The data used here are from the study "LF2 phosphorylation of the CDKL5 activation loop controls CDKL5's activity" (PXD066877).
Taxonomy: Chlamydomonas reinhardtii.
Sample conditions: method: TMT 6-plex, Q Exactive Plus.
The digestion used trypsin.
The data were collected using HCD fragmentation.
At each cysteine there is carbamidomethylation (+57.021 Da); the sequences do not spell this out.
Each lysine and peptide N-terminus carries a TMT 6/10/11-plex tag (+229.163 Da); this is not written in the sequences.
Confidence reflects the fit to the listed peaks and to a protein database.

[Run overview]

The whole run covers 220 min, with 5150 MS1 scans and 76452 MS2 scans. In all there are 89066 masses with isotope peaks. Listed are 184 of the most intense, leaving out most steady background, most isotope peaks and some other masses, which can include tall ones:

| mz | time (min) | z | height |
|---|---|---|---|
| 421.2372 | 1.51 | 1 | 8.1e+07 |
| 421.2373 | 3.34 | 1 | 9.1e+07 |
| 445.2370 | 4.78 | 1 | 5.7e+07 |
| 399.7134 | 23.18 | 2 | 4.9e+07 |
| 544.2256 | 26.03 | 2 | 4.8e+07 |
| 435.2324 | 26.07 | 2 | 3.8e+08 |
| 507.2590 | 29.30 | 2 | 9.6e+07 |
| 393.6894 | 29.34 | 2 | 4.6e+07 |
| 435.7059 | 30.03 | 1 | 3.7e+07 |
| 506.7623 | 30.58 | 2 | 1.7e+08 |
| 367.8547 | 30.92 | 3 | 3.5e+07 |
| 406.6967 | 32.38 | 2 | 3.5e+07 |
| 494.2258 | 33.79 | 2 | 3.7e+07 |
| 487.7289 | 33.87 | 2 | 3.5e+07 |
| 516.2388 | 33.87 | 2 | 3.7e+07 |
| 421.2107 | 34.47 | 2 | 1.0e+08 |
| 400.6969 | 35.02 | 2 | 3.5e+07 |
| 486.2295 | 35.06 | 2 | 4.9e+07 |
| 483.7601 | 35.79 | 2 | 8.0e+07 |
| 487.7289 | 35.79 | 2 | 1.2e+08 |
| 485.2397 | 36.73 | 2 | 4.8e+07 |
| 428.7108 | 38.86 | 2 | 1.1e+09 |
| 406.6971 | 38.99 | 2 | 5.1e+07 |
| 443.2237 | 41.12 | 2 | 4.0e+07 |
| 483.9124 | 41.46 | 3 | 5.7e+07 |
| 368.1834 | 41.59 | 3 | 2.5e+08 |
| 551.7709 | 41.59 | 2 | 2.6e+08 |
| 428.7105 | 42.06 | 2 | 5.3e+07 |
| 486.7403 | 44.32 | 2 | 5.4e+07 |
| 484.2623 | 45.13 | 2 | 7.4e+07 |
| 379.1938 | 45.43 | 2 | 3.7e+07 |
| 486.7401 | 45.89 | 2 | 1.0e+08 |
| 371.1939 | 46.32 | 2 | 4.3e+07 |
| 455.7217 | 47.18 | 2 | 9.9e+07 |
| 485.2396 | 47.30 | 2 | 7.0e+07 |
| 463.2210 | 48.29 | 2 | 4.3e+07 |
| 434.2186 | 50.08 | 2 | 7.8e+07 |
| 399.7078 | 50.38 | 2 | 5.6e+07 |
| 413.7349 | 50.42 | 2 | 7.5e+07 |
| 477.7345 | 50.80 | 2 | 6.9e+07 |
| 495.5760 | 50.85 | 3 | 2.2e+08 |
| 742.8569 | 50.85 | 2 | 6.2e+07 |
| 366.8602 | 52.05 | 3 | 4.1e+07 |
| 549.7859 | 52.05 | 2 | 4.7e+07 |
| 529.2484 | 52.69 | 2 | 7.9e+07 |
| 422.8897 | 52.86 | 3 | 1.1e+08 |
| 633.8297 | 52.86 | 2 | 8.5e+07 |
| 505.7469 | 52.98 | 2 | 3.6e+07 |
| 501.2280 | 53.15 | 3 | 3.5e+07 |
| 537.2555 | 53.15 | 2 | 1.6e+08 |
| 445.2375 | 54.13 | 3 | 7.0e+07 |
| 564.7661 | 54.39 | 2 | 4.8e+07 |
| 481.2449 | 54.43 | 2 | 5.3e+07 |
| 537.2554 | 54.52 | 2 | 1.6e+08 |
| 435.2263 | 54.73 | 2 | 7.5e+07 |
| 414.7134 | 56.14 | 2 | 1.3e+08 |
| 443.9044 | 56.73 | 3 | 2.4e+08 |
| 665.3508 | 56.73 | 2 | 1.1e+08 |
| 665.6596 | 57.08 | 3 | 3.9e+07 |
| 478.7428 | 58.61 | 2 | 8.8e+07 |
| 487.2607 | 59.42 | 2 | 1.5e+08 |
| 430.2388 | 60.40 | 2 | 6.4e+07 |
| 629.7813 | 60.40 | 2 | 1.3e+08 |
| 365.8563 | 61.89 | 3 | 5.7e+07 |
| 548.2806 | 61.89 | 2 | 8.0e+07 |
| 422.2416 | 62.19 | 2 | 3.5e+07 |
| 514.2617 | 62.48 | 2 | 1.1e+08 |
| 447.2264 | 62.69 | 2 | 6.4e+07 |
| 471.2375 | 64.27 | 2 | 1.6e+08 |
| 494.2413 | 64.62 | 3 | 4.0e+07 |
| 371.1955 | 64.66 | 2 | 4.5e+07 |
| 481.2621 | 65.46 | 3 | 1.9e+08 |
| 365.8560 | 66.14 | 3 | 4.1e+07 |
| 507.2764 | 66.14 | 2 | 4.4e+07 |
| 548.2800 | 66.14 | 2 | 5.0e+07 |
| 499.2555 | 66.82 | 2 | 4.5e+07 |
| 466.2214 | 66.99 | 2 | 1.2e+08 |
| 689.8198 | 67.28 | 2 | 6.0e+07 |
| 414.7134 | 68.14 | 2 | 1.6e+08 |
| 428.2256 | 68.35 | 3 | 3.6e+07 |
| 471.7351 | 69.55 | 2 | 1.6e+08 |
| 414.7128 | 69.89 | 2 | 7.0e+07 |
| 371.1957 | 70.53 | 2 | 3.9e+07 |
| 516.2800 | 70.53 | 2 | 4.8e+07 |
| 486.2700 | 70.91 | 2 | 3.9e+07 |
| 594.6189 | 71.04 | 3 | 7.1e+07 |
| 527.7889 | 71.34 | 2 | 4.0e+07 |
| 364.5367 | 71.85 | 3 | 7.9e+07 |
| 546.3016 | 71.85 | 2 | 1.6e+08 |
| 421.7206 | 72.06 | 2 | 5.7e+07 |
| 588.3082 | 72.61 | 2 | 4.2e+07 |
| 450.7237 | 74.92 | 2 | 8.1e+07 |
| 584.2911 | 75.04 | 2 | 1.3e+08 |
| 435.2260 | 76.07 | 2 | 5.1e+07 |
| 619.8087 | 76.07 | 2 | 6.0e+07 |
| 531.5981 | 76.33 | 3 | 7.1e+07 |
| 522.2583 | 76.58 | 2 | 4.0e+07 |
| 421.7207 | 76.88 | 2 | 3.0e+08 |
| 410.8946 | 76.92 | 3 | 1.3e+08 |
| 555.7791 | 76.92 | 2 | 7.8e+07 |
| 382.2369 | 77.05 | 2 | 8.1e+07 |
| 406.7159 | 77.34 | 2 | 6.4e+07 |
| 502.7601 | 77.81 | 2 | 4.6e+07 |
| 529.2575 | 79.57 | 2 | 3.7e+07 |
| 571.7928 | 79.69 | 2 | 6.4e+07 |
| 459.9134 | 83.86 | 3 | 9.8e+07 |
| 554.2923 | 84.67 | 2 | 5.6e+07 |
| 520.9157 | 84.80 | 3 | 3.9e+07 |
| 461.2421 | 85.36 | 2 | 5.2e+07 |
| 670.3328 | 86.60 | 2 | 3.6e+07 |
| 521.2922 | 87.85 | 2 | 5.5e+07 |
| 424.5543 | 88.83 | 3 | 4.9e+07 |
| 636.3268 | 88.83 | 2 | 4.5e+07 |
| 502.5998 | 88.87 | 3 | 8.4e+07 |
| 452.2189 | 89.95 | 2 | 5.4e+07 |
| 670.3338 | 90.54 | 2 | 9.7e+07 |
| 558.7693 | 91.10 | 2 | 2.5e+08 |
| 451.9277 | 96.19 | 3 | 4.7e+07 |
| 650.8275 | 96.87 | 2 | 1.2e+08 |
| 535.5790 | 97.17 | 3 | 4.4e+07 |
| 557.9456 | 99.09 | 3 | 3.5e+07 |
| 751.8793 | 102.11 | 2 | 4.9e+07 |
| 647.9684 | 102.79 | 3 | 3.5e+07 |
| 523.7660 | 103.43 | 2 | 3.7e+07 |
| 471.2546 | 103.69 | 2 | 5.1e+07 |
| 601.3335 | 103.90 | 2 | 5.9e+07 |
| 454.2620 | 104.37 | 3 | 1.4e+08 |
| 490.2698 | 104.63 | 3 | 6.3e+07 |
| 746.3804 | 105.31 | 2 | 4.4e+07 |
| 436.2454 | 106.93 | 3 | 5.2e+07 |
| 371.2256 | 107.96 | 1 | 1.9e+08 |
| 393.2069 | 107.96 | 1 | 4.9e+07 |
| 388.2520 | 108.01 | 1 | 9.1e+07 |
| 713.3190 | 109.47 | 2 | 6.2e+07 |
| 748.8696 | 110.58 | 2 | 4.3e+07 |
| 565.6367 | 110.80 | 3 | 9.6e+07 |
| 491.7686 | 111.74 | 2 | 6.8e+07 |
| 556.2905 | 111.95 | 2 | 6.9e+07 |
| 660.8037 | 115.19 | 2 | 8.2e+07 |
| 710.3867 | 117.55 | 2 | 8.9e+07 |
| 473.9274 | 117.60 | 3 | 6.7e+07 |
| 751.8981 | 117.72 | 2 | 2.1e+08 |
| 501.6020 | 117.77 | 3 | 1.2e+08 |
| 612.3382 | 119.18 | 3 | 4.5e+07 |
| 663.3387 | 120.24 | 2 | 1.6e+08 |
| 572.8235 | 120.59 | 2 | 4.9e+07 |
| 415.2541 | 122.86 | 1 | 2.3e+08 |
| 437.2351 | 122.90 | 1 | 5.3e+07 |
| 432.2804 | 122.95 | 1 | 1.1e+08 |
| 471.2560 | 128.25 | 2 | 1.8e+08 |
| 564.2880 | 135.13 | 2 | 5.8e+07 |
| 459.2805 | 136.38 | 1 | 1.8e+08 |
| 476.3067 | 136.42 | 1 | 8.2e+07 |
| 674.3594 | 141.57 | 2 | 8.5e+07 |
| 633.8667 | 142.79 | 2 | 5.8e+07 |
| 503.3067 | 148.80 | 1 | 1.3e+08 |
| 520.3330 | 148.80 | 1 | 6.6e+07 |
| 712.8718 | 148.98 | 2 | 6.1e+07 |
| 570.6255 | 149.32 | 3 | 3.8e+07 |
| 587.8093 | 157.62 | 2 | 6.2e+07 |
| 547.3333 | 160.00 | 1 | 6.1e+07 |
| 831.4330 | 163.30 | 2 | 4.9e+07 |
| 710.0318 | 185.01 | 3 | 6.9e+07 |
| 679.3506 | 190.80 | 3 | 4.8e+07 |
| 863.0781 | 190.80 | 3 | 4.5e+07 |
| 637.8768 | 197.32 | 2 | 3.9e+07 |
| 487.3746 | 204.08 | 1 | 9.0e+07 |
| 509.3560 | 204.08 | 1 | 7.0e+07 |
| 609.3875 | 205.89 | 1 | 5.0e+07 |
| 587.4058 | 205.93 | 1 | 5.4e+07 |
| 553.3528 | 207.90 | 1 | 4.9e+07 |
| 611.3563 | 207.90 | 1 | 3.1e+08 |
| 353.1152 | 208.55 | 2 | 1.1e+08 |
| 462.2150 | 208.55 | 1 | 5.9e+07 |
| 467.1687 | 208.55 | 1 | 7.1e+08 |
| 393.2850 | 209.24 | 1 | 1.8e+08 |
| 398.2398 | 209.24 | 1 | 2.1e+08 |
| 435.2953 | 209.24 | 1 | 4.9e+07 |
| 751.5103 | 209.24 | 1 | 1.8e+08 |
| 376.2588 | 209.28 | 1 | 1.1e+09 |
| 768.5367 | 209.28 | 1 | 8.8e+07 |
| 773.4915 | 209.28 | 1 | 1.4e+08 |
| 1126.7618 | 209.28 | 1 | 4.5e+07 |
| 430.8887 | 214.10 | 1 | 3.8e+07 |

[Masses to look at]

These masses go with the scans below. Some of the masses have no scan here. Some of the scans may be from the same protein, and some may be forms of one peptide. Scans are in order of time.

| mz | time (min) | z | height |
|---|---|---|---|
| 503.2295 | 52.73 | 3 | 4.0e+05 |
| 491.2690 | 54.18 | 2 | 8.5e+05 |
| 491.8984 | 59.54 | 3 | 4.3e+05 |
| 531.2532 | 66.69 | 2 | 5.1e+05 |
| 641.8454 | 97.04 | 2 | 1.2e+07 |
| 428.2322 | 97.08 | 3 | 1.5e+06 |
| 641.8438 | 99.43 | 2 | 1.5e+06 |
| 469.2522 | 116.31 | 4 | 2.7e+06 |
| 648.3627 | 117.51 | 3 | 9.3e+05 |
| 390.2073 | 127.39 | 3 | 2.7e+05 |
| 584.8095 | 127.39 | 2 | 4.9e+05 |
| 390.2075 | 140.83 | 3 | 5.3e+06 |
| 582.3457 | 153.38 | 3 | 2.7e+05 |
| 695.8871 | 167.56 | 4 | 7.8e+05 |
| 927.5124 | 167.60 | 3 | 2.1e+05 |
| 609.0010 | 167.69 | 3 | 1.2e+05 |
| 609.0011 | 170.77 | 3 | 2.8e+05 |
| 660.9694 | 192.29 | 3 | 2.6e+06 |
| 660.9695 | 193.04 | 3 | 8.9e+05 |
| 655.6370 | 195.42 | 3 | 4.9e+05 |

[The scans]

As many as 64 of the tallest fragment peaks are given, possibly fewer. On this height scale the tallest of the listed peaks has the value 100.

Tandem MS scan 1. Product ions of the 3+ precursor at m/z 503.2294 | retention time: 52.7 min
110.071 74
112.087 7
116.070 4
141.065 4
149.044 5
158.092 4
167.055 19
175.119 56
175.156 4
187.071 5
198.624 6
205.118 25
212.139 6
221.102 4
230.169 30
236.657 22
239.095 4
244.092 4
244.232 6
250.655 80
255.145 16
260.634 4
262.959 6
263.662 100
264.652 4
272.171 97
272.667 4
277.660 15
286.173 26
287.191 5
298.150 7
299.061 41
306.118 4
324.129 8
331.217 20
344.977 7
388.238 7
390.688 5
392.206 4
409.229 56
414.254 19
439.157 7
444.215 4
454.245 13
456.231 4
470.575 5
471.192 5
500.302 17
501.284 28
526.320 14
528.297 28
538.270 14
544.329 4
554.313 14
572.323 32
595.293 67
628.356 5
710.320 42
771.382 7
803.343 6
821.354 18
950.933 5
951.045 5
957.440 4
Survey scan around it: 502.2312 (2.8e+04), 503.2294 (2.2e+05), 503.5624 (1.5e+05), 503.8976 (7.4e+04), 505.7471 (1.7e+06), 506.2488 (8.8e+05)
Matched peaks:
mz,ion
110.071,imm. H
112.087,imm. R-NH3
158.092,y1-NH3+
175.119,y1+
187.071,internal-GE
205.118,y3++
230.169,cleaved tag
244.092,internal-QD
255.145,y2-NH3+
260.634,y4-H2O++
272.171,y2+
298.150,y5++
306.118,internal-GEH-H2O
324.129,internal-GEH
331.217,b1+
392.206,y3-NH3+
409.229,y3+
414.254,b2-H3PO4+
439.157,internal-DGEH
501.284,b3-H3PO4+
538.270,y4+
572.323,b4-H3PO4+
595.293,y5+
710.320,y6+
821.354,y7-NH3+
Suggested sequence: TT(ph)SAQDGEHPR - 60%; alternatively TTS(ph)AQDGEHPR - 40%

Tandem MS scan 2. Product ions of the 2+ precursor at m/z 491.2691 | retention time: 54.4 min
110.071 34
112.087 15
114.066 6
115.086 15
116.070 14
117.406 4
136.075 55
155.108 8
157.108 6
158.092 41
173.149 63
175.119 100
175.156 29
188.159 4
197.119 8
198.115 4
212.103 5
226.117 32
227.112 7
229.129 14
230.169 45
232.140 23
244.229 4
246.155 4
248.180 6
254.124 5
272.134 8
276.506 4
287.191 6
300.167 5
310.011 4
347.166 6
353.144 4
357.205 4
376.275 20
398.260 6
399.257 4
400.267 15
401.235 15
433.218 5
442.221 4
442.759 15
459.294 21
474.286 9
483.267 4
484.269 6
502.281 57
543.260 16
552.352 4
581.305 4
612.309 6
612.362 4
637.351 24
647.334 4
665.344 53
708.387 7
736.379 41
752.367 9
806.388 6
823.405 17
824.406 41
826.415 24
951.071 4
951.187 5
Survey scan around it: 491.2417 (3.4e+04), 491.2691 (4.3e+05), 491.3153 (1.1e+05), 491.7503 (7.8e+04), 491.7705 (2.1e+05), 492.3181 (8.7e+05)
Matched peaks:
mz,ion
112.087,imm. R-NH3
136.075,imm. Y
157.108,y1-H2O+
158.092,y1-NH3+
175.119,y1+
229.129,y2-NH3+
230.169,cleaved tag
246.155,y2+
287.191,b1+
300.167,y3-NH3+
401.235,b2+
474.286,a3+
484.269,b3-H2O+
502.281,b3+
581.305,y5+
637.351,a4+
647.334,b4-H2O+
665.344,b4+
708.387,a5+
736.379,b5+
Suggested sequence: GNTYAAR - 99%

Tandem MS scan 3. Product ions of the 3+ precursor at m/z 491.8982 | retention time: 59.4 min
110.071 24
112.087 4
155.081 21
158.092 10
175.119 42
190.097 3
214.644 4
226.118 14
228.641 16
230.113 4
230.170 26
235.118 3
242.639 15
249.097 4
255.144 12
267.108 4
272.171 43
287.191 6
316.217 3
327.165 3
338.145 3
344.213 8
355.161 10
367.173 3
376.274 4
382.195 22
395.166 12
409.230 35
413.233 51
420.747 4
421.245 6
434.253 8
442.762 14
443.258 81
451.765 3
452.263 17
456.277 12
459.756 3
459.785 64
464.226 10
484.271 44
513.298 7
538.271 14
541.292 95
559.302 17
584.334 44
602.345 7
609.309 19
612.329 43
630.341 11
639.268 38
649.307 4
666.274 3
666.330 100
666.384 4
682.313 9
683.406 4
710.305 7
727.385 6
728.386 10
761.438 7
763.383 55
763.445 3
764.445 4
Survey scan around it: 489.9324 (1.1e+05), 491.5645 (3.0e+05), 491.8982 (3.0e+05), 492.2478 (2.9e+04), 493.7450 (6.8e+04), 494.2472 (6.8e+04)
Matched peaks:
mz,ion
110.071,imm. H
112.087,imm. R-NH3
155.081,internal-PG
158.092,y1-NH3+
175.119,y1+
226.118,internal-GAP
230.170,cleaved tag
235.118,internal-HP
249.097,internal-EH-H2O
255.144,y2-NH3+
267.108,internal-EH
272.171,y2+
287.191,b1+
316.217,a2+
338.145,internal-AEH
344.213,b2+
355.161,internal-PGAE
382.195,y7++
395.166,internal-GAEH
409.230,y3+
413.233,b3-H3PO4+
484.271,b4-H3PO4+
538.271,y4+
541.292,b5-H3PO4+
609.309,y5+
612.329,b6-H3PO4+
639.268,b5+
649.307,y6-NH3+
666.330,y6+
682.313,a6+
710.305,b6+
763.383,y7+
Suggested sequence: GGS(ph)AGAPGAEHPR selected as M+1 - 90%

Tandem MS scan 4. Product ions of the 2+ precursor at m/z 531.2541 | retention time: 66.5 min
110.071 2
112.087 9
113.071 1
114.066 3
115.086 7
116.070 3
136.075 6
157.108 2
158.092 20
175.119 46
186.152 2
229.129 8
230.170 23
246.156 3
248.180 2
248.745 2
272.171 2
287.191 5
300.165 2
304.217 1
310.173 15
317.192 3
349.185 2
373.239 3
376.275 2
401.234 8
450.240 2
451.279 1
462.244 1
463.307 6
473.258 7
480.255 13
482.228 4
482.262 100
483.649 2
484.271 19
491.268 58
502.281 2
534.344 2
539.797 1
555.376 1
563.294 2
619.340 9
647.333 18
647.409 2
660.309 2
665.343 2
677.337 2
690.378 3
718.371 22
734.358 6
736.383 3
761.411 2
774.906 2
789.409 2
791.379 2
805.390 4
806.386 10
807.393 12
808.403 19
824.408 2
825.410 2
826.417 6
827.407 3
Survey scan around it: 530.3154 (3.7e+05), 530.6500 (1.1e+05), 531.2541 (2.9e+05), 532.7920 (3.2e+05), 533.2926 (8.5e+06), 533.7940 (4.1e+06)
Compared with scan 2, the neutral mass is about 79.97 Da heavier. Recurring here: scan 2's b1+, b2+, y1+ and y2+.
Matched peaks:
mz,ion
112.087,imm. R-NH3
136.075,imm. Y
157.108,y1-H2O+
158.092,y1-NH3+
175.119,y1+
229.129,y2-NH3+
230.170,cleaved tag
246.156,y2+
287.191,b1+
300.165,y3-NH3+
317.192,y3+
373.239,a2+
401.234,b2+
462.244,y4-H2O+
480.255,y4+
482.262,p-H3PO4++
484.271,b3-H3PO4+
563.294,y5-H3PO4+
647.333,b4-H3PO4+
677.337,y6-H3PO4+
718.371,b5-H3PO4+
789.409,b6-H3PO4+
Suggested sequence: GNT(ph)YAAR - 99%

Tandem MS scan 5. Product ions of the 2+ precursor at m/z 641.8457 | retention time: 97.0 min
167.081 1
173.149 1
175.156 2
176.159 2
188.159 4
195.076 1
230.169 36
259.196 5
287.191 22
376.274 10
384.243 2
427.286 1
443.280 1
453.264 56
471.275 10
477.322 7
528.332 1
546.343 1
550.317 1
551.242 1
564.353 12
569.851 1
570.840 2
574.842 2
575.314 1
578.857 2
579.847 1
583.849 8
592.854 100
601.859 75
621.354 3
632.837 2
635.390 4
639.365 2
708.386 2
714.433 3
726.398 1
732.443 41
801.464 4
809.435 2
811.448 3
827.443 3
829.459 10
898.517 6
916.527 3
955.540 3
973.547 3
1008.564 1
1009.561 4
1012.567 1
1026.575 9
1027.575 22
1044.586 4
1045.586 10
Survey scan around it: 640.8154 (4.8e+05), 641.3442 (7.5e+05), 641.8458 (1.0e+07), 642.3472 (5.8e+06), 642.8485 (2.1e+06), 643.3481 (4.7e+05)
Matched peaks:
mz,ion
230.169,cleaved tag
259.196,a1+
287.191,b1+
376.274,y1+
384.243,b2+
453.264,b3-H3PO4+
477.322,y2+
546.343,y3-H2O+
550.317,b4-H3PO4+
551.242,b3+
564.353,y3+
592.854,p-H3PO4++
621.354,b5-H3PO4+
632.837,p-H2O++
635.390,y4+
708.386,b6-H3PO4+
714.433,y5-H2O+
732.443,y5+
801.464,y6-H3PO4+
809.435,b7-H3PO4+
898.517,y7-H3PO4+
Suggested sequence: GPS(ph)PASTK - 99%

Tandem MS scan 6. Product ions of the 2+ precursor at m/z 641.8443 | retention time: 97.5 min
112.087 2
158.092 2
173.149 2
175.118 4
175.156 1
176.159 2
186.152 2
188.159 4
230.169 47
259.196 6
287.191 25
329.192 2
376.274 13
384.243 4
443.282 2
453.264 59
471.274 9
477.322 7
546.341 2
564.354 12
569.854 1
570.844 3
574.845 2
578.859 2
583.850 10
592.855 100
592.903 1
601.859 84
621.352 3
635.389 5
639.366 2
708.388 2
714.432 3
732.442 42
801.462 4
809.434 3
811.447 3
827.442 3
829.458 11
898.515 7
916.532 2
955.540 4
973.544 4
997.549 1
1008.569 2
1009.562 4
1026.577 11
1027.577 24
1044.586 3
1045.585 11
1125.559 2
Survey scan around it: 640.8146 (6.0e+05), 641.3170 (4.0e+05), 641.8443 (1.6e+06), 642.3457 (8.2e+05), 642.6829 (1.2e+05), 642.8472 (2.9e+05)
The same precursor as scan 5. The peaks in common include scan 5's b1+, b2+, y1+, y2+, y3+, y4+ and y5+.
Matched peaks:
mz,ion
230.169,cleaved tag
259.196,a1+
287.191,b1+
376.274,y1+
384.243,b2+
453.264,b3-H3PO4+
477.322,y2+
546.341,y3-H2O+
564.354,y3+
592.855,p-H3PO4++
621.352,b5-H3PO4+
635.389,y4+
708.388,b6-H3PO4+
714.432,y5-H2O+
732.442,y5+
801.462,y6-H3PO4+
809.434,b7-H3PO4+
898.515,y7-H3PO4+
Suggested sequence: GPS(ph)PASTK - 99%

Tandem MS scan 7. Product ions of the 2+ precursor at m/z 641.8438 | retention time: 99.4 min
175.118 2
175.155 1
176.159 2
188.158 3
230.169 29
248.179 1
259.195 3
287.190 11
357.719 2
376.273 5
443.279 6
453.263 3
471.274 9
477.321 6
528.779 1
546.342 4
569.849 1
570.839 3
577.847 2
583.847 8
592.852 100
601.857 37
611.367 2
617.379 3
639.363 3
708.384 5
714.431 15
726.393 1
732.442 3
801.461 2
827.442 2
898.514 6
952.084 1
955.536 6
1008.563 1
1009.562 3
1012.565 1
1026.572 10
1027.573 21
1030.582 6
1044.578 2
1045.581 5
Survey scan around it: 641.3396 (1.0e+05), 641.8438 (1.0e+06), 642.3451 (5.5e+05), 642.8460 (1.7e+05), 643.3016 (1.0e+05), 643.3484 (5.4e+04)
The same precursor as scan 6, but 2 min later. A modification may sit on another residue here, which would move the fragments between the two sites. Recurring here: that scan's b1+, y1+ and y2+.
Matched peaks:
mz,ion
230.169,cleaved tag
259.195,a1+
287.190,b1+
357.719,y5-H3PO4++
376.273,y1+
443.279,a3+
453.263,b3-H2O+
471.274,b3+
477.321,y2+
546.342,y3-H3PO4+
592.852,p-H3PO4++
611.367,a5+
617.379,y4-H3PO4+
639.363,b5+
708.384,b6-H3PO4+
714.431,y5-H3PO4+
801.461,y6-H3PO4+
898.514,y7-H3PO4+
Suggested sequence: GPSPAS(ph)TK - 90%; alternatively GPSPAST(ph)K - 10%

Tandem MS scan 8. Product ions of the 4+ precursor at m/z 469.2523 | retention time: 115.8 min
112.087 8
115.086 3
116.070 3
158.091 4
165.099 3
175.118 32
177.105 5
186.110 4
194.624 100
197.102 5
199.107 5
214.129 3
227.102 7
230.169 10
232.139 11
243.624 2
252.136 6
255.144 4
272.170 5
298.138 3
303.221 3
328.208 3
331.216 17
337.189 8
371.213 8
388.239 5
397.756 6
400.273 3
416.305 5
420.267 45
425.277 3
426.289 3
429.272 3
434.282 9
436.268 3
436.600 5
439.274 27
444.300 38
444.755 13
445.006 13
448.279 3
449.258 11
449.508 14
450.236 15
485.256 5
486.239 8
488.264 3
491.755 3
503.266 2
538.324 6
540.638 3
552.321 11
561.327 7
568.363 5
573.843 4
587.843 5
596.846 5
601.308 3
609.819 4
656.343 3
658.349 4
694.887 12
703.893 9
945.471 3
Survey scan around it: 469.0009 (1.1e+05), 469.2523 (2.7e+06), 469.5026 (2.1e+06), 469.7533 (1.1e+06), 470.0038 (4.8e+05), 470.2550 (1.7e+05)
Matched peaks:
mz,ion
112.087,imm. R-NH3
158.091,y1-NH3+
175.118,y1+
186.110,y3-NH3++
194.624,y3++
199.107,internal-PE-CO
214.129,internal-GR
227.102,internal-PE
230.169,cleaved tag
243.624,y4-NH3++
252.136,y4++
298.138,internal-PEA
303.221,a1+
331.216,b1+
337.189,y6++
371.213,y3-NH3+
388.239,y3+
397.756,b5++
416.305,a2+
426.289,b2-H2O+
439.274,b6-H3PO4++
444.300,b2+
444.755,p-H3PO4++++
445.006,p-H3PO4++++ iso1
450.236,y8++
485.256,y4-H2O+
486.239,y4-NH3+
488.264,b6++
491.755,y9-H3PO4++
503.266,y4+
552.321,b8-H3PO4++
587.843,b9-H3PO4++
601.308,b8++
656.343,y6-NH3+
694.887,b11-H3PO4++
Suggested sequence: TLPPRT(ph)PEAVDGRR - 98%

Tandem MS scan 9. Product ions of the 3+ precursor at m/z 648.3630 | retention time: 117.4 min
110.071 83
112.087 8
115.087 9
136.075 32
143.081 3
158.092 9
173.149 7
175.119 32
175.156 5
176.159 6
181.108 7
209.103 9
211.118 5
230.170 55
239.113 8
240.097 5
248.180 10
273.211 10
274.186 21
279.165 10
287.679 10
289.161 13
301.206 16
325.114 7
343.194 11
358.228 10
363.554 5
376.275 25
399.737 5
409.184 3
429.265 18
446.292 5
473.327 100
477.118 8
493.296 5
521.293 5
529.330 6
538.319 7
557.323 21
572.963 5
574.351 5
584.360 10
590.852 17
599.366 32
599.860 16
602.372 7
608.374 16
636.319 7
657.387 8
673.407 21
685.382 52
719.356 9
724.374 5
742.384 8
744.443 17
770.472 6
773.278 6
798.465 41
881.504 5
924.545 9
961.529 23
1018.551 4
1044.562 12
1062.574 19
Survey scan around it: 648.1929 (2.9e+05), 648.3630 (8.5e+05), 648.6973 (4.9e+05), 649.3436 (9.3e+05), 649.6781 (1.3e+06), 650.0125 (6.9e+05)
Matched peaks:
mz,ion
110.071,imm. H
115.087,internal-AA-CO
136.075,imm. Y
143.081,internal-AA
181.108,internal-HA-CO
209.103,internal-HA
211.118,internal-TH-CO
230.170,cleaved tag
239.113,internal-TH
273.211,a1+
301.206,b1+
376.275,y1+
409.184,internal-HAAE
429.265,b2+
473.327,y2+
529.330,a3+
557.323,b3+
584.360,y3-H2O+
602.372,y3+
657.387,a4+
673.407,y4+
685.382,b4+
744.443,y5+
770.472,a5+
798.465,b5+
881.504,y6+
961.529,b6+
1044.562,b7-H2O+
1062.574,b7+
Suggested sequence: AQQQLYTHAAEPK - 99%

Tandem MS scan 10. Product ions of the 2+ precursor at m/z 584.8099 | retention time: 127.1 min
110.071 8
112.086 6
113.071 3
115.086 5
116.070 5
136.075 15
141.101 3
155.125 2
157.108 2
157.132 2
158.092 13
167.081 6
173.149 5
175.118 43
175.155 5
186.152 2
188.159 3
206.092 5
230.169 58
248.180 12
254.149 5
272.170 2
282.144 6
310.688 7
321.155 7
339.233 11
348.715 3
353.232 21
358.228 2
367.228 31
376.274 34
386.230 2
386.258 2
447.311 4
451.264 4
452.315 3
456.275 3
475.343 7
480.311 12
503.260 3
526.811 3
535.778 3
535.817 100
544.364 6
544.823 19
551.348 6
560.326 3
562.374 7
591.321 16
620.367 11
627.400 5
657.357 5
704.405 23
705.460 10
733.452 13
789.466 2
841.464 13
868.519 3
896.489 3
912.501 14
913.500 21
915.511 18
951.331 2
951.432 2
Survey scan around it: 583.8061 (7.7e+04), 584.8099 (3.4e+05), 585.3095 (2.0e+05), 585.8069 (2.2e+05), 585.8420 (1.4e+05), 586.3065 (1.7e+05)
Matched peaks:
mz,ion
110.071,imm. H
112.086,imm. R-NH3
136.075,imm. Y
157.108,y1-H2O+
158.092,y1-NH3+
175.118,y1+
230.169,cleaved tag
310.688,b4-H3PO4++
321.155,y2-NH3+
339.233,a1+
367.228,b1+
451.264,y3+
452.315,a2+
480.311,b2+
535.817,p-H3PO4++
551.348,b3+
591.321,y5-H3PO4+
620.367,b4-H3PO4+
704.405,y6-H3PO4+
733.452,b5-H3PO4+
Suggested sequence: HLAS(ph)LYR - 99%

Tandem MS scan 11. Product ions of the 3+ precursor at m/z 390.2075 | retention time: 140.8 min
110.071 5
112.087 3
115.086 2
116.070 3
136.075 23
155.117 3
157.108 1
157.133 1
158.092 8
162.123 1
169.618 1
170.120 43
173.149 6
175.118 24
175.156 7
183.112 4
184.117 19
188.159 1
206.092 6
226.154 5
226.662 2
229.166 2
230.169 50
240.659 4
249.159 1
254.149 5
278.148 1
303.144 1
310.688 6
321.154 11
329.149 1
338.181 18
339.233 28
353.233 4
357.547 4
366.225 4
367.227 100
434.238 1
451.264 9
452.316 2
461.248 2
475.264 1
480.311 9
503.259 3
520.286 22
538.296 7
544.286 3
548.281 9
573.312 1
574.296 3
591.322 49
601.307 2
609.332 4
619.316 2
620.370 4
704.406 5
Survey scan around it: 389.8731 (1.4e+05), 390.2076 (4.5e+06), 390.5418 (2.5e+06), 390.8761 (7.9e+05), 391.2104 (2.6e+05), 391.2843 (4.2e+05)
Same neutral mass as scan 10, in a different charge state, but 14 min later. Shared peaks include that scan's b1+, b2+, y1+ and y3+.
Matched peaks:
mz,ion
110.071,imm. H
112.087,imm. R-NH3
136.075,imm. Y
157.108,y1-H2O+
158.092,y1-NH3+
175.118,y1+
184.117,b1++
230.169,cleaved tag
240.659,b2++
310.688,b4-H3PO4++
321.154,y2-NH3+
338.181,y2+
339.233,a1+
357.547,p-H3PO4+++
367.227,b1+
434.238,y3-NH3+
451.264,y3+
452.316,a2+
480.311,b2+
520.286,y4-H3PO4+
591.322,y5-H3PO4+
620.370,b4-H3PO4+
704.406,y6-H3PO4+
Suggested sequence: HLAS(ph)LYR - 99%

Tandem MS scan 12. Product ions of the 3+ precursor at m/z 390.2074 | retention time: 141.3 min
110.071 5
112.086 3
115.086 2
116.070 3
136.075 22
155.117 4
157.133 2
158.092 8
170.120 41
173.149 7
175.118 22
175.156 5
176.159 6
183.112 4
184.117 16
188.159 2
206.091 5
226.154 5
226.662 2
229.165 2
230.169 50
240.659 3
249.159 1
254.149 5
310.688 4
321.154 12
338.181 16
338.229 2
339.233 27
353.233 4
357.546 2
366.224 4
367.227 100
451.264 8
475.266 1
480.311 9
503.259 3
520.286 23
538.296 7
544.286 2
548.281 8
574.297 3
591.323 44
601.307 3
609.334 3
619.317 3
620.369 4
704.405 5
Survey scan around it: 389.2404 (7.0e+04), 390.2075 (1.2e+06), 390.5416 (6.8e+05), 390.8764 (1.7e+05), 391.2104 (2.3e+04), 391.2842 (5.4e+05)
The same precursor as scan 11. Recurring here: that scan's b1+, b1++, b2+, b2++, y1+, y2+ and y3+.
Matched peaks:
mz,ion
110.071,imm. H
112.086,imm. R-NH3
136.075,imm. Y
158.092,y1-NH3+
175.118,y1+
184.117,b1++
230.169,cleaved tag
240.659,b2++
310.688,b4-H3PO4++
321.154,y2-NH3+
338.181,y2+
339.233,a1+
357.546,p-H3PO4+++
367.227,b1+
451.264,y3+
480.311,b2+
520.286,y4-H3PO4+
591.323,y5-H3PO4+
620.369,b4-H3PO4+
704.405,y6-H3PO4+
Suggested sequence: HLAS(ph)LYR - 99%

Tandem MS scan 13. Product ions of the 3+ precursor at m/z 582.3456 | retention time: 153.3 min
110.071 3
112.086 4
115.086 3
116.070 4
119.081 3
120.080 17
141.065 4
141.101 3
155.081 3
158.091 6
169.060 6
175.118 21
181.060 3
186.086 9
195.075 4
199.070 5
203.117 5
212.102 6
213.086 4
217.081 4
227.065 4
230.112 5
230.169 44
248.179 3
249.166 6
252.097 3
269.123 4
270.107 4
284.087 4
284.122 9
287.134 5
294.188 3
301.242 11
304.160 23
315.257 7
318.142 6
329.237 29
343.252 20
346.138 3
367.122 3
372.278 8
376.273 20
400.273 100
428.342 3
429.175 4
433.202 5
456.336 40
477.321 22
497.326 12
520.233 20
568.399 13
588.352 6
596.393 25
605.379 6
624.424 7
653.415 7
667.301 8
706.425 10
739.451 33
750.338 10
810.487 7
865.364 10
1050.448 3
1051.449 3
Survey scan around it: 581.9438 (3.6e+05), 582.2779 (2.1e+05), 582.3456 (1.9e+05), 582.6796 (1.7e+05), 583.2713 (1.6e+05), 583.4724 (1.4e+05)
Matched peaks:
mz,ion
230.169,cleaved tag
284.122,internal-PAD
294.188,y3-H2O++
315.257,a1+
343.252,b1+
376.273,y1+
428.342,a2+
456.336,b2+
477.321,y2+
588.352,y3-NH3+
605.379,y3+
624.424,b4+
706.425,y4+
739.451,b5+
810.487,b6+
Suggested sequence: ILPADATQTQTK - 99%

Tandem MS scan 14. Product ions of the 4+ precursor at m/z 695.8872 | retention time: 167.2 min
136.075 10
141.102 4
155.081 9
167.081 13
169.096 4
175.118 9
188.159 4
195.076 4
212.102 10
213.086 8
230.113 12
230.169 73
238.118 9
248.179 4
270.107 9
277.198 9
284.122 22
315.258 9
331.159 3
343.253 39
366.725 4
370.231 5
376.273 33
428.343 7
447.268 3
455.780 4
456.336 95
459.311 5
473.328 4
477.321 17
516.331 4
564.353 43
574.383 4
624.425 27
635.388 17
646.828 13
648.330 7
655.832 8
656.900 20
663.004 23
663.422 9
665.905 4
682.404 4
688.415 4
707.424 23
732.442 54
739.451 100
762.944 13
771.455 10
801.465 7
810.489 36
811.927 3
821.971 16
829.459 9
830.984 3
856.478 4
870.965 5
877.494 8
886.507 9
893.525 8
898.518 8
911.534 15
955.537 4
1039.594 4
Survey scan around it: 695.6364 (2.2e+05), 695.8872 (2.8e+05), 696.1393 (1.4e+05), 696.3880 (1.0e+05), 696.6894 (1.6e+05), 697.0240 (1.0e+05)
Matched peaks:
mz,ion
141.102,internal-PA-CO
155.081,internal-GP
169.096,internal-PA
212.102,internal-TQ-H2O
230.113,internal-TQ
230.169,cleaved tag
284.122,internal-PAD
315.258,a1+
331.159,internal-TQT
343.253,b1+
366.725,y5++
376.273,y1+
428.343,a2+
456.336,b2+
459.311,y2-H2O+
477.321,y2+
516.331,internal-TKG
564.353,y3+
624.425,b4+
635.388,y4+
656.900,y9-H3PO4++
688.415,internal-TQTK
707.424,y10-H3PO4++
732.442,y5+
739.451,b5+
771.455,y11-H3PO4++
801.465,y6-H3PO4+
810.489,b6+
811.927,y11-NH3++
821.971,y12-H3PO4++
870.965,y12++
893.525,b7-H2O+
898.518,y7-H3PO4+
911.534,b7+
955.537,y8-H3PO4+
1039.594,b8+
Suggested sequence: ILPADATQTQTKGPS(ph)PASTK selected as M+1 - 98%

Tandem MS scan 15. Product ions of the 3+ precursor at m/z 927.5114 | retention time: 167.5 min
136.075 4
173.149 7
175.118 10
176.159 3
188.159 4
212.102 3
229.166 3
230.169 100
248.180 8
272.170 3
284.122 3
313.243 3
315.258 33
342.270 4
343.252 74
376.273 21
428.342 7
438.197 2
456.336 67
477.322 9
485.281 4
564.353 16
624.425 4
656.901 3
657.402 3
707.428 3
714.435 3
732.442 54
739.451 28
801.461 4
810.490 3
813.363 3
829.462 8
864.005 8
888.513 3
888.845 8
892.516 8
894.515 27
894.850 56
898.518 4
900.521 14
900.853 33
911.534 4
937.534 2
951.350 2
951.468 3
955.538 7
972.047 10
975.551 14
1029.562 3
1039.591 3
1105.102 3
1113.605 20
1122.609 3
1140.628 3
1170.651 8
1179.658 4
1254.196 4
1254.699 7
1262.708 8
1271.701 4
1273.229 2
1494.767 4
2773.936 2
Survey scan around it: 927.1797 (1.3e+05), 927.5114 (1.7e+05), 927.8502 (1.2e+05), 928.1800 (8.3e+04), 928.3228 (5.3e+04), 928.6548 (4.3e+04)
Matched peaks:
mz,ion
230.169,cleaved tag
284.122,internal-PAD
315.258,a1+
343.252,b1+
376.273,y1+
428.342,a2+
456.336,b2+
477.322,y2+
564.353,y3+
624.425,b4+
656.901,y9-H3PO4++
657.402,y9-H3PO4++ iso1
707.428,y10-H3PO4++
714.435,y5-H2O+
732.442,y5+
739.451,b5+
801.461,y6-H3PO4+
810.490,b6+
864.005,b12++
892.516,b13++
894.515,p-H3PO4+++
894.850,p-H3PO4+++ iso1
898.518,y7-H3PO4+
911.534,b7+
955.538,y8-H3PO4+
972.047,y15-H3PO4++
975.551,b15-H3PO4++
1029.562,y16-H3PO4++
1039.591,b8+
1113.605,y18-H3PO4++
Suggested sequence: ILPADATQTQTKGPS(ph)PASTK selected as M+1 - 99%

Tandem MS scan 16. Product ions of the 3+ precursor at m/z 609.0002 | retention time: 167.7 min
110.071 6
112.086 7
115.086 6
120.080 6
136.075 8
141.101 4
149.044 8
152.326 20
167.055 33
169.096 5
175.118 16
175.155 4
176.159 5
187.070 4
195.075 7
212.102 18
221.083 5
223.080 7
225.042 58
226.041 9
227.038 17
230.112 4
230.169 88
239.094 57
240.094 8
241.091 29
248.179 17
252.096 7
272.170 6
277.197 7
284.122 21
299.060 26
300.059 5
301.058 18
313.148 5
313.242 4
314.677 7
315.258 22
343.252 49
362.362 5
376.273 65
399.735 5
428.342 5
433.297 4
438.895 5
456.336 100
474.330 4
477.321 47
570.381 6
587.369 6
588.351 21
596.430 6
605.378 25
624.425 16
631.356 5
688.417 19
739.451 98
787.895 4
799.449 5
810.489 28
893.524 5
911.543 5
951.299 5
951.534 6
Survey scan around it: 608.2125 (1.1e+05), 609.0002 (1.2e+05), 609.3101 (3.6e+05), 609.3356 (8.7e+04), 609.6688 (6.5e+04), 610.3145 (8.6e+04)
Against scan 13, the neutral mass is about 79.96 Da heavier. The peaks in common include that scan's b1+, b2+, b4+, b5+, b6+, y1+, y2+ and y3+.
Matched peaks:
mz,ion
141.101,internal-PA-CO
169.096,internal-PA
187.070,internal-AD
212.102,internal-TQ-H2O
230.112,internal-TQ
230.169,cleaved tag
284.122,internal-PAD
315.258,a1+
343.252,b1+
376.273,y1+
428.342,a2+
456.336,b2+
477.321,y2+
587.369,y3-H2O+
588.351,y3-NH3+
596.430,a4+
605.378,y3+
624.425,b4+
688.417,y4-H3PO4+
739.451,b5+
810.489,b6+
893.524,b7-H2O+
911.543,b7+
Suggested sequence: ILPADATQT(ph)QTK - 95%

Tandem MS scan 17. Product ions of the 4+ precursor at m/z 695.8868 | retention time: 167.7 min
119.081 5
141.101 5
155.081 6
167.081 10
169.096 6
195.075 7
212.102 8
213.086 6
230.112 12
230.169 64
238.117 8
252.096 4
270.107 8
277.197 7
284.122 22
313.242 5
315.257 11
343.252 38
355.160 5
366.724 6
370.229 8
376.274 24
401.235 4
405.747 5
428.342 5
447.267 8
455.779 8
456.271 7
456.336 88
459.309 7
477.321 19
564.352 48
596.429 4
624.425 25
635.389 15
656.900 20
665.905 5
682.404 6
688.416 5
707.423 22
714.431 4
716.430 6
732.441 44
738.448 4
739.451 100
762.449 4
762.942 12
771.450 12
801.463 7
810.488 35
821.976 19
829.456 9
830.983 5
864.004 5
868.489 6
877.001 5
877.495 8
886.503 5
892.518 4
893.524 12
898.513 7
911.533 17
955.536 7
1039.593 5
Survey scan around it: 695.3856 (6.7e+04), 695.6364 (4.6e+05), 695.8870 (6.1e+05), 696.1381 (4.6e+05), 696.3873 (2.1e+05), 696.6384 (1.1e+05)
Matched peaks:
mz,ion
141.101,internal-PA-CO
155.081,internal-GP
169.096,internal-PA
212.102,internal-TQ-H2O
230.112,internal-TQ
230.169,cleaved tag
284.122,internal-PAD
315.257,a1+
343.252,b1+
355.160,internal-PADA
366.724,y5++
376.274,y1+
401.235,y6-H3PO4++
428.342,a2+
456.336,b2+
459.309,y2-H2O+
477.321,y2+
564.352,y3+
596.429,a4+
624.425,b4+
635.389,y4+
656.900,y9-H3PO4++
688.416,internal-TQTK
707.423,y10-H3PO4++
714.431,y5-H2O+
732.441,y5+
739.451,b5+
771.450,y11-H3PO4++
801.463,y6-H3PO4+
810.488,b6+
821.976,y12-H3PO4++
864.004,b12++
892.518,b13++
893.524,b7-H2O+
898.513,y7-H3PO4+
911.533,b7+
955.536,y8-H3PO4+
1039.593,b8+
Suggested sequence: ILPADATQTQTKGPS(ph)PASTK selected as M+1 - 99%

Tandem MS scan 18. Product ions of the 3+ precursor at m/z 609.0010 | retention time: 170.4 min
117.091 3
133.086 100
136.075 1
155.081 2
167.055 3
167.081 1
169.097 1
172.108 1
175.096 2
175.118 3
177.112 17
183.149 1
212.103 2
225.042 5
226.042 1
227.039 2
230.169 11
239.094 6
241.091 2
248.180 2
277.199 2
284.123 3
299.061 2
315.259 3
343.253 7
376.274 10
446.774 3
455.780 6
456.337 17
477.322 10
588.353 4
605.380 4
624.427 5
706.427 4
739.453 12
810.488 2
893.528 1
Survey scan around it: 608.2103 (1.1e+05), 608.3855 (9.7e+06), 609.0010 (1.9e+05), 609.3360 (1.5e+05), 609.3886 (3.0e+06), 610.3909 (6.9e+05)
Same precursor as scan 16, but 3 min later. A modification may sit on another residue here, which would move the fragments between the two sites. Recurring here: that scan's b1+, b2+, b4+, b5+, b6+, y1+, y2+ and y3+.
Matched peaks:
mz,ion
230.169,cleaved tag
284.123,internal-PAD
315.259,a1+
343.253,b1+
376.274,y1+
456.337,b2+
477.322,y2+
588.353,y3-NH3+
605.380,y3+
624.427,b4+
706.427,y4+
739.453,b5+
810.488,b6+
893.528,b7-H3PO4+
Suggested sequence: ILPADAT(ph)QTQTK - 98%

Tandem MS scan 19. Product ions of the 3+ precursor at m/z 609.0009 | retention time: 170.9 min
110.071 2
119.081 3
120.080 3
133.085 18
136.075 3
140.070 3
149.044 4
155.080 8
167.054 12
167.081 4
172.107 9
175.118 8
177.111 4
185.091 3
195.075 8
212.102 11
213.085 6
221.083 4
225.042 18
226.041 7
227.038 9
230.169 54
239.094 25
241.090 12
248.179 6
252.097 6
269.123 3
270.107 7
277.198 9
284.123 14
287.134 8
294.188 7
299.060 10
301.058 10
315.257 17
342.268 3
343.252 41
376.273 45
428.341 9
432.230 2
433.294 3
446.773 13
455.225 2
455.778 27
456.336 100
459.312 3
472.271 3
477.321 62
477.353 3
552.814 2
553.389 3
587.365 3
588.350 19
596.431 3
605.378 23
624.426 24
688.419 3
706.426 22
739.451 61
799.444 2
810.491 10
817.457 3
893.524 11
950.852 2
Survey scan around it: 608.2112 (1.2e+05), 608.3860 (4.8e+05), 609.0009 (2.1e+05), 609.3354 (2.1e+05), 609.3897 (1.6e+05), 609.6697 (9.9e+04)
The same precursor as scan 18. Recurring here: scan 18's b2+, b4+, b5+, b6+, y1+, y2+, y3+ and y4+.
Matched peaks:
mz,ion
230.169,cleaved tag
284.123,internal-PAD
294.188,y3-H2O++
315.257,a1+
343.252,b1+
376.273,y1+
428.341,a2+
456.336,b2+
459.312,y2-H2O+
477.321,y2+
553.389,b3+
587.365,y3-H2O+
588.350,y3-NH3+
596.431,a4+
605.378,y3+
624.426,b4+
688.419,y4-H2O+
706.426,y4+
739.451,b5+
810.491,b6+
817.457,y5-NH3+
893.524,b7-H3PO4+
Suggested sequence: ILPADAT(ph)QTQTK - 99%

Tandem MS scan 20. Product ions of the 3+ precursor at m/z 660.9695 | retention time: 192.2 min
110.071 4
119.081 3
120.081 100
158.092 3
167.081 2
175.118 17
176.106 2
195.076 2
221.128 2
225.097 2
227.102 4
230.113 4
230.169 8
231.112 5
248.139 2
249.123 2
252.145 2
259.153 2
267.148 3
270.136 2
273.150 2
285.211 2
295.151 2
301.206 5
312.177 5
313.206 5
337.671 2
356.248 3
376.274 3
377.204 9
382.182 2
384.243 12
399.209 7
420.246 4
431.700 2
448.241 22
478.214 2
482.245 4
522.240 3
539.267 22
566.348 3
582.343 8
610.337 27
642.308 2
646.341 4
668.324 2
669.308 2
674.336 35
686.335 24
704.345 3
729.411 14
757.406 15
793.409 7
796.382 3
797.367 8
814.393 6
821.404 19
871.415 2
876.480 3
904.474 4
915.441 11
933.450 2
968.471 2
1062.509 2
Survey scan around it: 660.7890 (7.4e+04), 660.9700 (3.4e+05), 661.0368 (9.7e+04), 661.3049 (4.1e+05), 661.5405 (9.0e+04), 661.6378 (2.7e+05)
Matched peaks:
mz,ion
110.071,imm. H
120.081,imm. F
158.092,y1-NH3+
175.118,y1+
221.128,internal-FT-CO
225.097,internal-SH
227.102,internal-PE
230.113,internal-TQ
230.169,cleaved tag
231.112,internal-FT-H2O
249.123,internal-FT
270.136,y5-H3PO4++
295.151,y2-NH3+
312.177,y2+
377.204,b1+
382.182,y3-NH3+
384.243,b2-CH4SO+
399.209,y3+
420.246,a2+
448.241,b2+
482.245,y4-H3PO4+
539.267,y5-H3PO4+
610.337,b4-CH4SO+
646.341,a4+
674.336,b4+
686.335,y6-H3PO4+
757.406,b5-CH4SO+
793.409,a5+
814.393,y7-H3PO4+
821.404,b5+
904.474,b6-CH4SO+
915.441,y8-H3PO4+
968.471,b6+
1062.509,y9-H3PO4+
Suggested sequence: M(ox)APEFFTQFGT(ph)SHR - 98%

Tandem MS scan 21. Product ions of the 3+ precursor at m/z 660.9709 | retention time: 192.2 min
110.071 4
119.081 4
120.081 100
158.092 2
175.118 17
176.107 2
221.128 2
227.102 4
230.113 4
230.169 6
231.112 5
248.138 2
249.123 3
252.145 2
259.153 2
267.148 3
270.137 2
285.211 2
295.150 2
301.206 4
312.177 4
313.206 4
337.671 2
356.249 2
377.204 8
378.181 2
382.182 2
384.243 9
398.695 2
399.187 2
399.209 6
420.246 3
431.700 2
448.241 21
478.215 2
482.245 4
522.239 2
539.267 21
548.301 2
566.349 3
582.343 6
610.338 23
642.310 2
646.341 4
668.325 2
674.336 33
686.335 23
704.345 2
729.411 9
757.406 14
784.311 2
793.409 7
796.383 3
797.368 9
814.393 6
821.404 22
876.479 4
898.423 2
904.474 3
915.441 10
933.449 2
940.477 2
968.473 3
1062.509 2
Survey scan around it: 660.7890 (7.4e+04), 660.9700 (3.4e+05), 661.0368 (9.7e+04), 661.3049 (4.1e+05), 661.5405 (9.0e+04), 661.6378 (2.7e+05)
Same precursor as scan 20 and at about the same time. Recurring here: scan 20's b1+, b2+, b4+, b5+, b6+, y1+, y2+ and y3+.
Matched peaks:
mz,ion
110.071,imm. H
120.081,imm. F
158.092,y1-NH3+
175.118,y1+
221.128,internal-FT-CO
227.102,internal-PE
230.113,internal-TQ
230.169,cleaved tag
231.112,internal-FT-H2O
249.123,internal-FT
270.137,y5-H3PO4++
295.150,y2-NH3+
312.177,y2+
377.204,b1+
382.182,y3-NH3+
384.243,b2-CH4SO+
399.209,y3+
420.246,a2+
448.241,b2+
482.245,y4-H3PO4+
539.267,y5-H3PO4+
610.338,b4-CH4SO+
646.341,a4+
674.336,b4+
686.335,y6-H3PO4+
757.406,b5-CH4SO+
784.311,y6+
793.409,a5+
814.393,y7-H3PO4+
821.404,b5+
904.474,b6-CH4SO+
915.441,y8-H3PO4+
940.477,a6+
968.473,b6+
1062.509,y9-H3PO4+
Suggested sequence: M(ox)APEFFTQFGT(ph)SHR - 98%

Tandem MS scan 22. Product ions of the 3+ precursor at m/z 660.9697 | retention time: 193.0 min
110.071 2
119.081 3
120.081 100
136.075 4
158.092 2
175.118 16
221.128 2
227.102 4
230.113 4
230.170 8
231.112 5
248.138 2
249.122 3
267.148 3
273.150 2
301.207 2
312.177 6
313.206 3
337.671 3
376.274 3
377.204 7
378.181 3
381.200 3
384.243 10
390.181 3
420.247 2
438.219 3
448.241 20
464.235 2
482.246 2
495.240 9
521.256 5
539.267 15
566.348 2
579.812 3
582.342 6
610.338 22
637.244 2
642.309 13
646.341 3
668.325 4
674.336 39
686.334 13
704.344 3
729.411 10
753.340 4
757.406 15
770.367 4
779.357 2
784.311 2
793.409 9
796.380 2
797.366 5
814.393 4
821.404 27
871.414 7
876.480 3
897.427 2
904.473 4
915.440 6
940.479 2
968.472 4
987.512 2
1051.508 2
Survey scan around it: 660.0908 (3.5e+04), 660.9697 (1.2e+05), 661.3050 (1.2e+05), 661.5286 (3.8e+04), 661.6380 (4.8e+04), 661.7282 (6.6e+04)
Same precursor as scan 20. A modification may sit on another residue here, which would move the fragments between the two sites. Shared peaks include scan 20's b1+, b2+, b4+, b5+, b6+, y1+ and y2+.
Matched peaks:
mz,ion
110.071,imm. H
120.081,imm. F
158.092,y1-NH3+
175.118,y1+
221.128,internal-FT-CO
227.102,internal-PE
230.113,internal-TQ
230.170,cleaved tag
231.112,internal-FT-H2O
249.122,internal-FT
312.177,y2+
377.204,b1+
381.200,y3-H3PO4+
384.243,b2-CH4SO+
420.247,a2+
448.241,b2+
482.246,y4-H3PO4+
539.267,y5-H3PO4+
610.338,b4-CH4SO+
637.244,y5+
646.341,a4+
674.336,b4+
686.334,y6-H3PO4+
757.406,b5-CH4SO+
784.311,y6+
793.409,a5+
814.393,y7-H3PO4+
821.404,b5+
904.473,b6-CH4SO+
915.440,y8-H3PO4+
940.479,a6+
968.472,b6+
1051.508,b7-H2O+
Suggested sequence: M(ox)APEFFTQFGTS(ph)HR - 85%; alternatively M(ox)APEFFTQFGT(ph)SHR - 15%

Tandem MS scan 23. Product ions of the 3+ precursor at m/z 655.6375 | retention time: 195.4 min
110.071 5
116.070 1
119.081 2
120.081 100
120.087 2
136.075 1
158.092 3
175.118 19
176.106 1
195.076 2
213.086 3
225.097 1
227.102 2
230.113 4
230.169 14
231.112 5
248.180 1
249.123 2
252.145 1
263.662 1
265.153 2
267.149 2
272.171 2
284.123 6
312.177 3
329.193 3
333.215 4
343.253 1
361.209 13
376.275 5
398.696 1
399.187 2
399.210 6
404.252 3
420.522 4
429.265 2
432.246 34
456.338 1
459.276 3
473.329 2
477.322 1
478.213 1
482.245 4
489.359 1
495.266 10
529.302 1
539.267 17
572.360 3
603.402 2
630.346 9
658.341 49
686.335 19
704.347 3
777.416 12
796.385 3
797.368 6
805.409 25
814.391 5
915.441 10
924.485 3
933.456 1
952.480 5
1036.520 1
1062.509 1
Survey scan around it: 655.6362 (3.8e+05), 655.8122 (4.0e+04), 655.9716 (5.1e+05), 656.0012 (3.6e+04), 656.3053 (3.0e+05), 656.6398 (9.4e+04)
Compared with scan 20, this peptide measures about 16.00 Da lighter. Shared peaks include that scan's y1+, y2+ and y3+. Moved by the same mass: that scan's b1+ to 361.209, b2+ to 432.246, b4+ to 658.341, b5+ to 805.409, b6+ to 952.480.
Matched peaks:
mz,ion
110.071,imm. H
120.081,imm. F
158.092,y1-NH3+
175.118,y1+
225.097,internal-SH
227.102,internal-PE
230.113,internal-TQ
230.169,cleaved tag
231.112,internal-FT-H2O
249.123,internal-FT
312.177,y2+
333.215,a1+
361.209,b1+
399.210,y3+
404.252,a2+
432.246,b2+
482.245,y4-H3PO4+
529.302,b3+
539.267,y5-H3PO4+
630.346,a4+
658.341,b4+
686.335,y6-H3PO4+
777.416,a5+
805.409,b5+
814.391,y7-H3PO4+
915.441,y8-H3PO4+
924.485,a6+
952.480,b6+
1062.509,y9-H3PO4+
Suggested sequence: MAPEFFTQFGT(ph)SHR - 95%

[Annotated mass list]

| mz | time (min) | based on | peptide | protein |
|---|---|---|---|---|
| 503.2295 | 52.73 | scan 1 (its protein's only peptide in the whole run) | TT(ph)SAQDGEHPR (site uncertain) | HNH nuclease domain-containing protein (A8ILS7) (rests on one peptide) |
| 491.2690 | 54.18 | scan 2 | GNTYAAR | RSP3 |
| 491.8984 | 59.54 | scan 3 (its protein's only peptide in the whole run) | GGS(ph)AGAPGAEHPR selected as M+1 | HNH nuclease domain-containing protein (A8ILS7) (rests on one peptide) |
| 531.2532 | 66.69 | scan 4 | GNT(ph)YAAR | RSP3 |
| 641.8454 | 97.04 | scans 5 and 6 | GPS(ph)PASTK | RSP3 |
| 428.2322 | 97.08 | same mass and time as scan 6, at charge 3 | GPS(ph)PASTK | RSP3 |
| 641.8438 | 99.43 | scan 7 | GPSPAS(ph)TK (site uncertain) | RSP3 |
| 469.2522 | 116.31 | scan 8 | TLPPRT(ph)PEAVDGRR | RSP3 |
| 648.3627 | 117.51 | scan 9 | AQQQLYTHAAEPK | RSP3 |
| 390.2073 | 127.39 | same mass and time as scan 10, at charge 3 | HLAS(ph)LYR | RIB43a |
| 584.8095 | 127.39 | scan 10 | HLAS(ph)LYR | RIB43a |
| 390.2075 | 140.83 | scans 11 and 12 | HLAS(ph)LYR | RIB43a |
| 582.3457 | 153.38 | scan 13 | ILPADATQTQTK | RSP3 |
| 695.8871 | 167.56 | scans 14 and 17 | ILPADATQTQTKGPS(ph)PASTK selected as M+1 | RSP3 |
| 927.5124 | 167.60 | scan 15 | ILPADATQTQTKGPS(ph)PASTK selected as M+1 | RSP3 |
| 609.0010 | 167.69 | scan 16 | ILPADATQT(ph)QTK | RSP3 |
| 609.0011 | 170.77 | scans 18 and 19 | ILPADAT(ph)QTQTK | RSP3 |
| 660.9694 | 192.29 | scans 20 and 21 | M(ox)APEFFTQFGT(ph)SHR | RIB43a |
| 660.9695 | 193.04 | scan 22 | M(ox)APEFFTQFGTS(ph)HR (site uncertain) | RIB43a |
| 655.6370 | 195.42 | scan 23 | MAPEFFTQFGT(ph)SHR | RIB43a |

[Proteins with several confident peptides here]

- Scans 1 and 3: 2 peptides of HNH nuclease domain-containing protein (CHLRE_12g491250v5, A8ILS7). These scans cover residues 144-167 of its 434 residues.
- Scans 2, 4, 5, 6, 7, 8, 9, 13, 14, 15, 16, 17, 18 and 19: 6 peptides of Flagellar radial spoke protein 3 (RSP3, P12759). These scans cover residues 6-18, 50-76 and 82-95 of its 516 residues.
- Scans 10, 11, 12, 20, 21, 22 and 23: 2 peptides of Flagellar protofilament ribbon protein (RIB43a, Q9M6B0). These scans cover residues 345-351 and 354-367 of its 367 residues.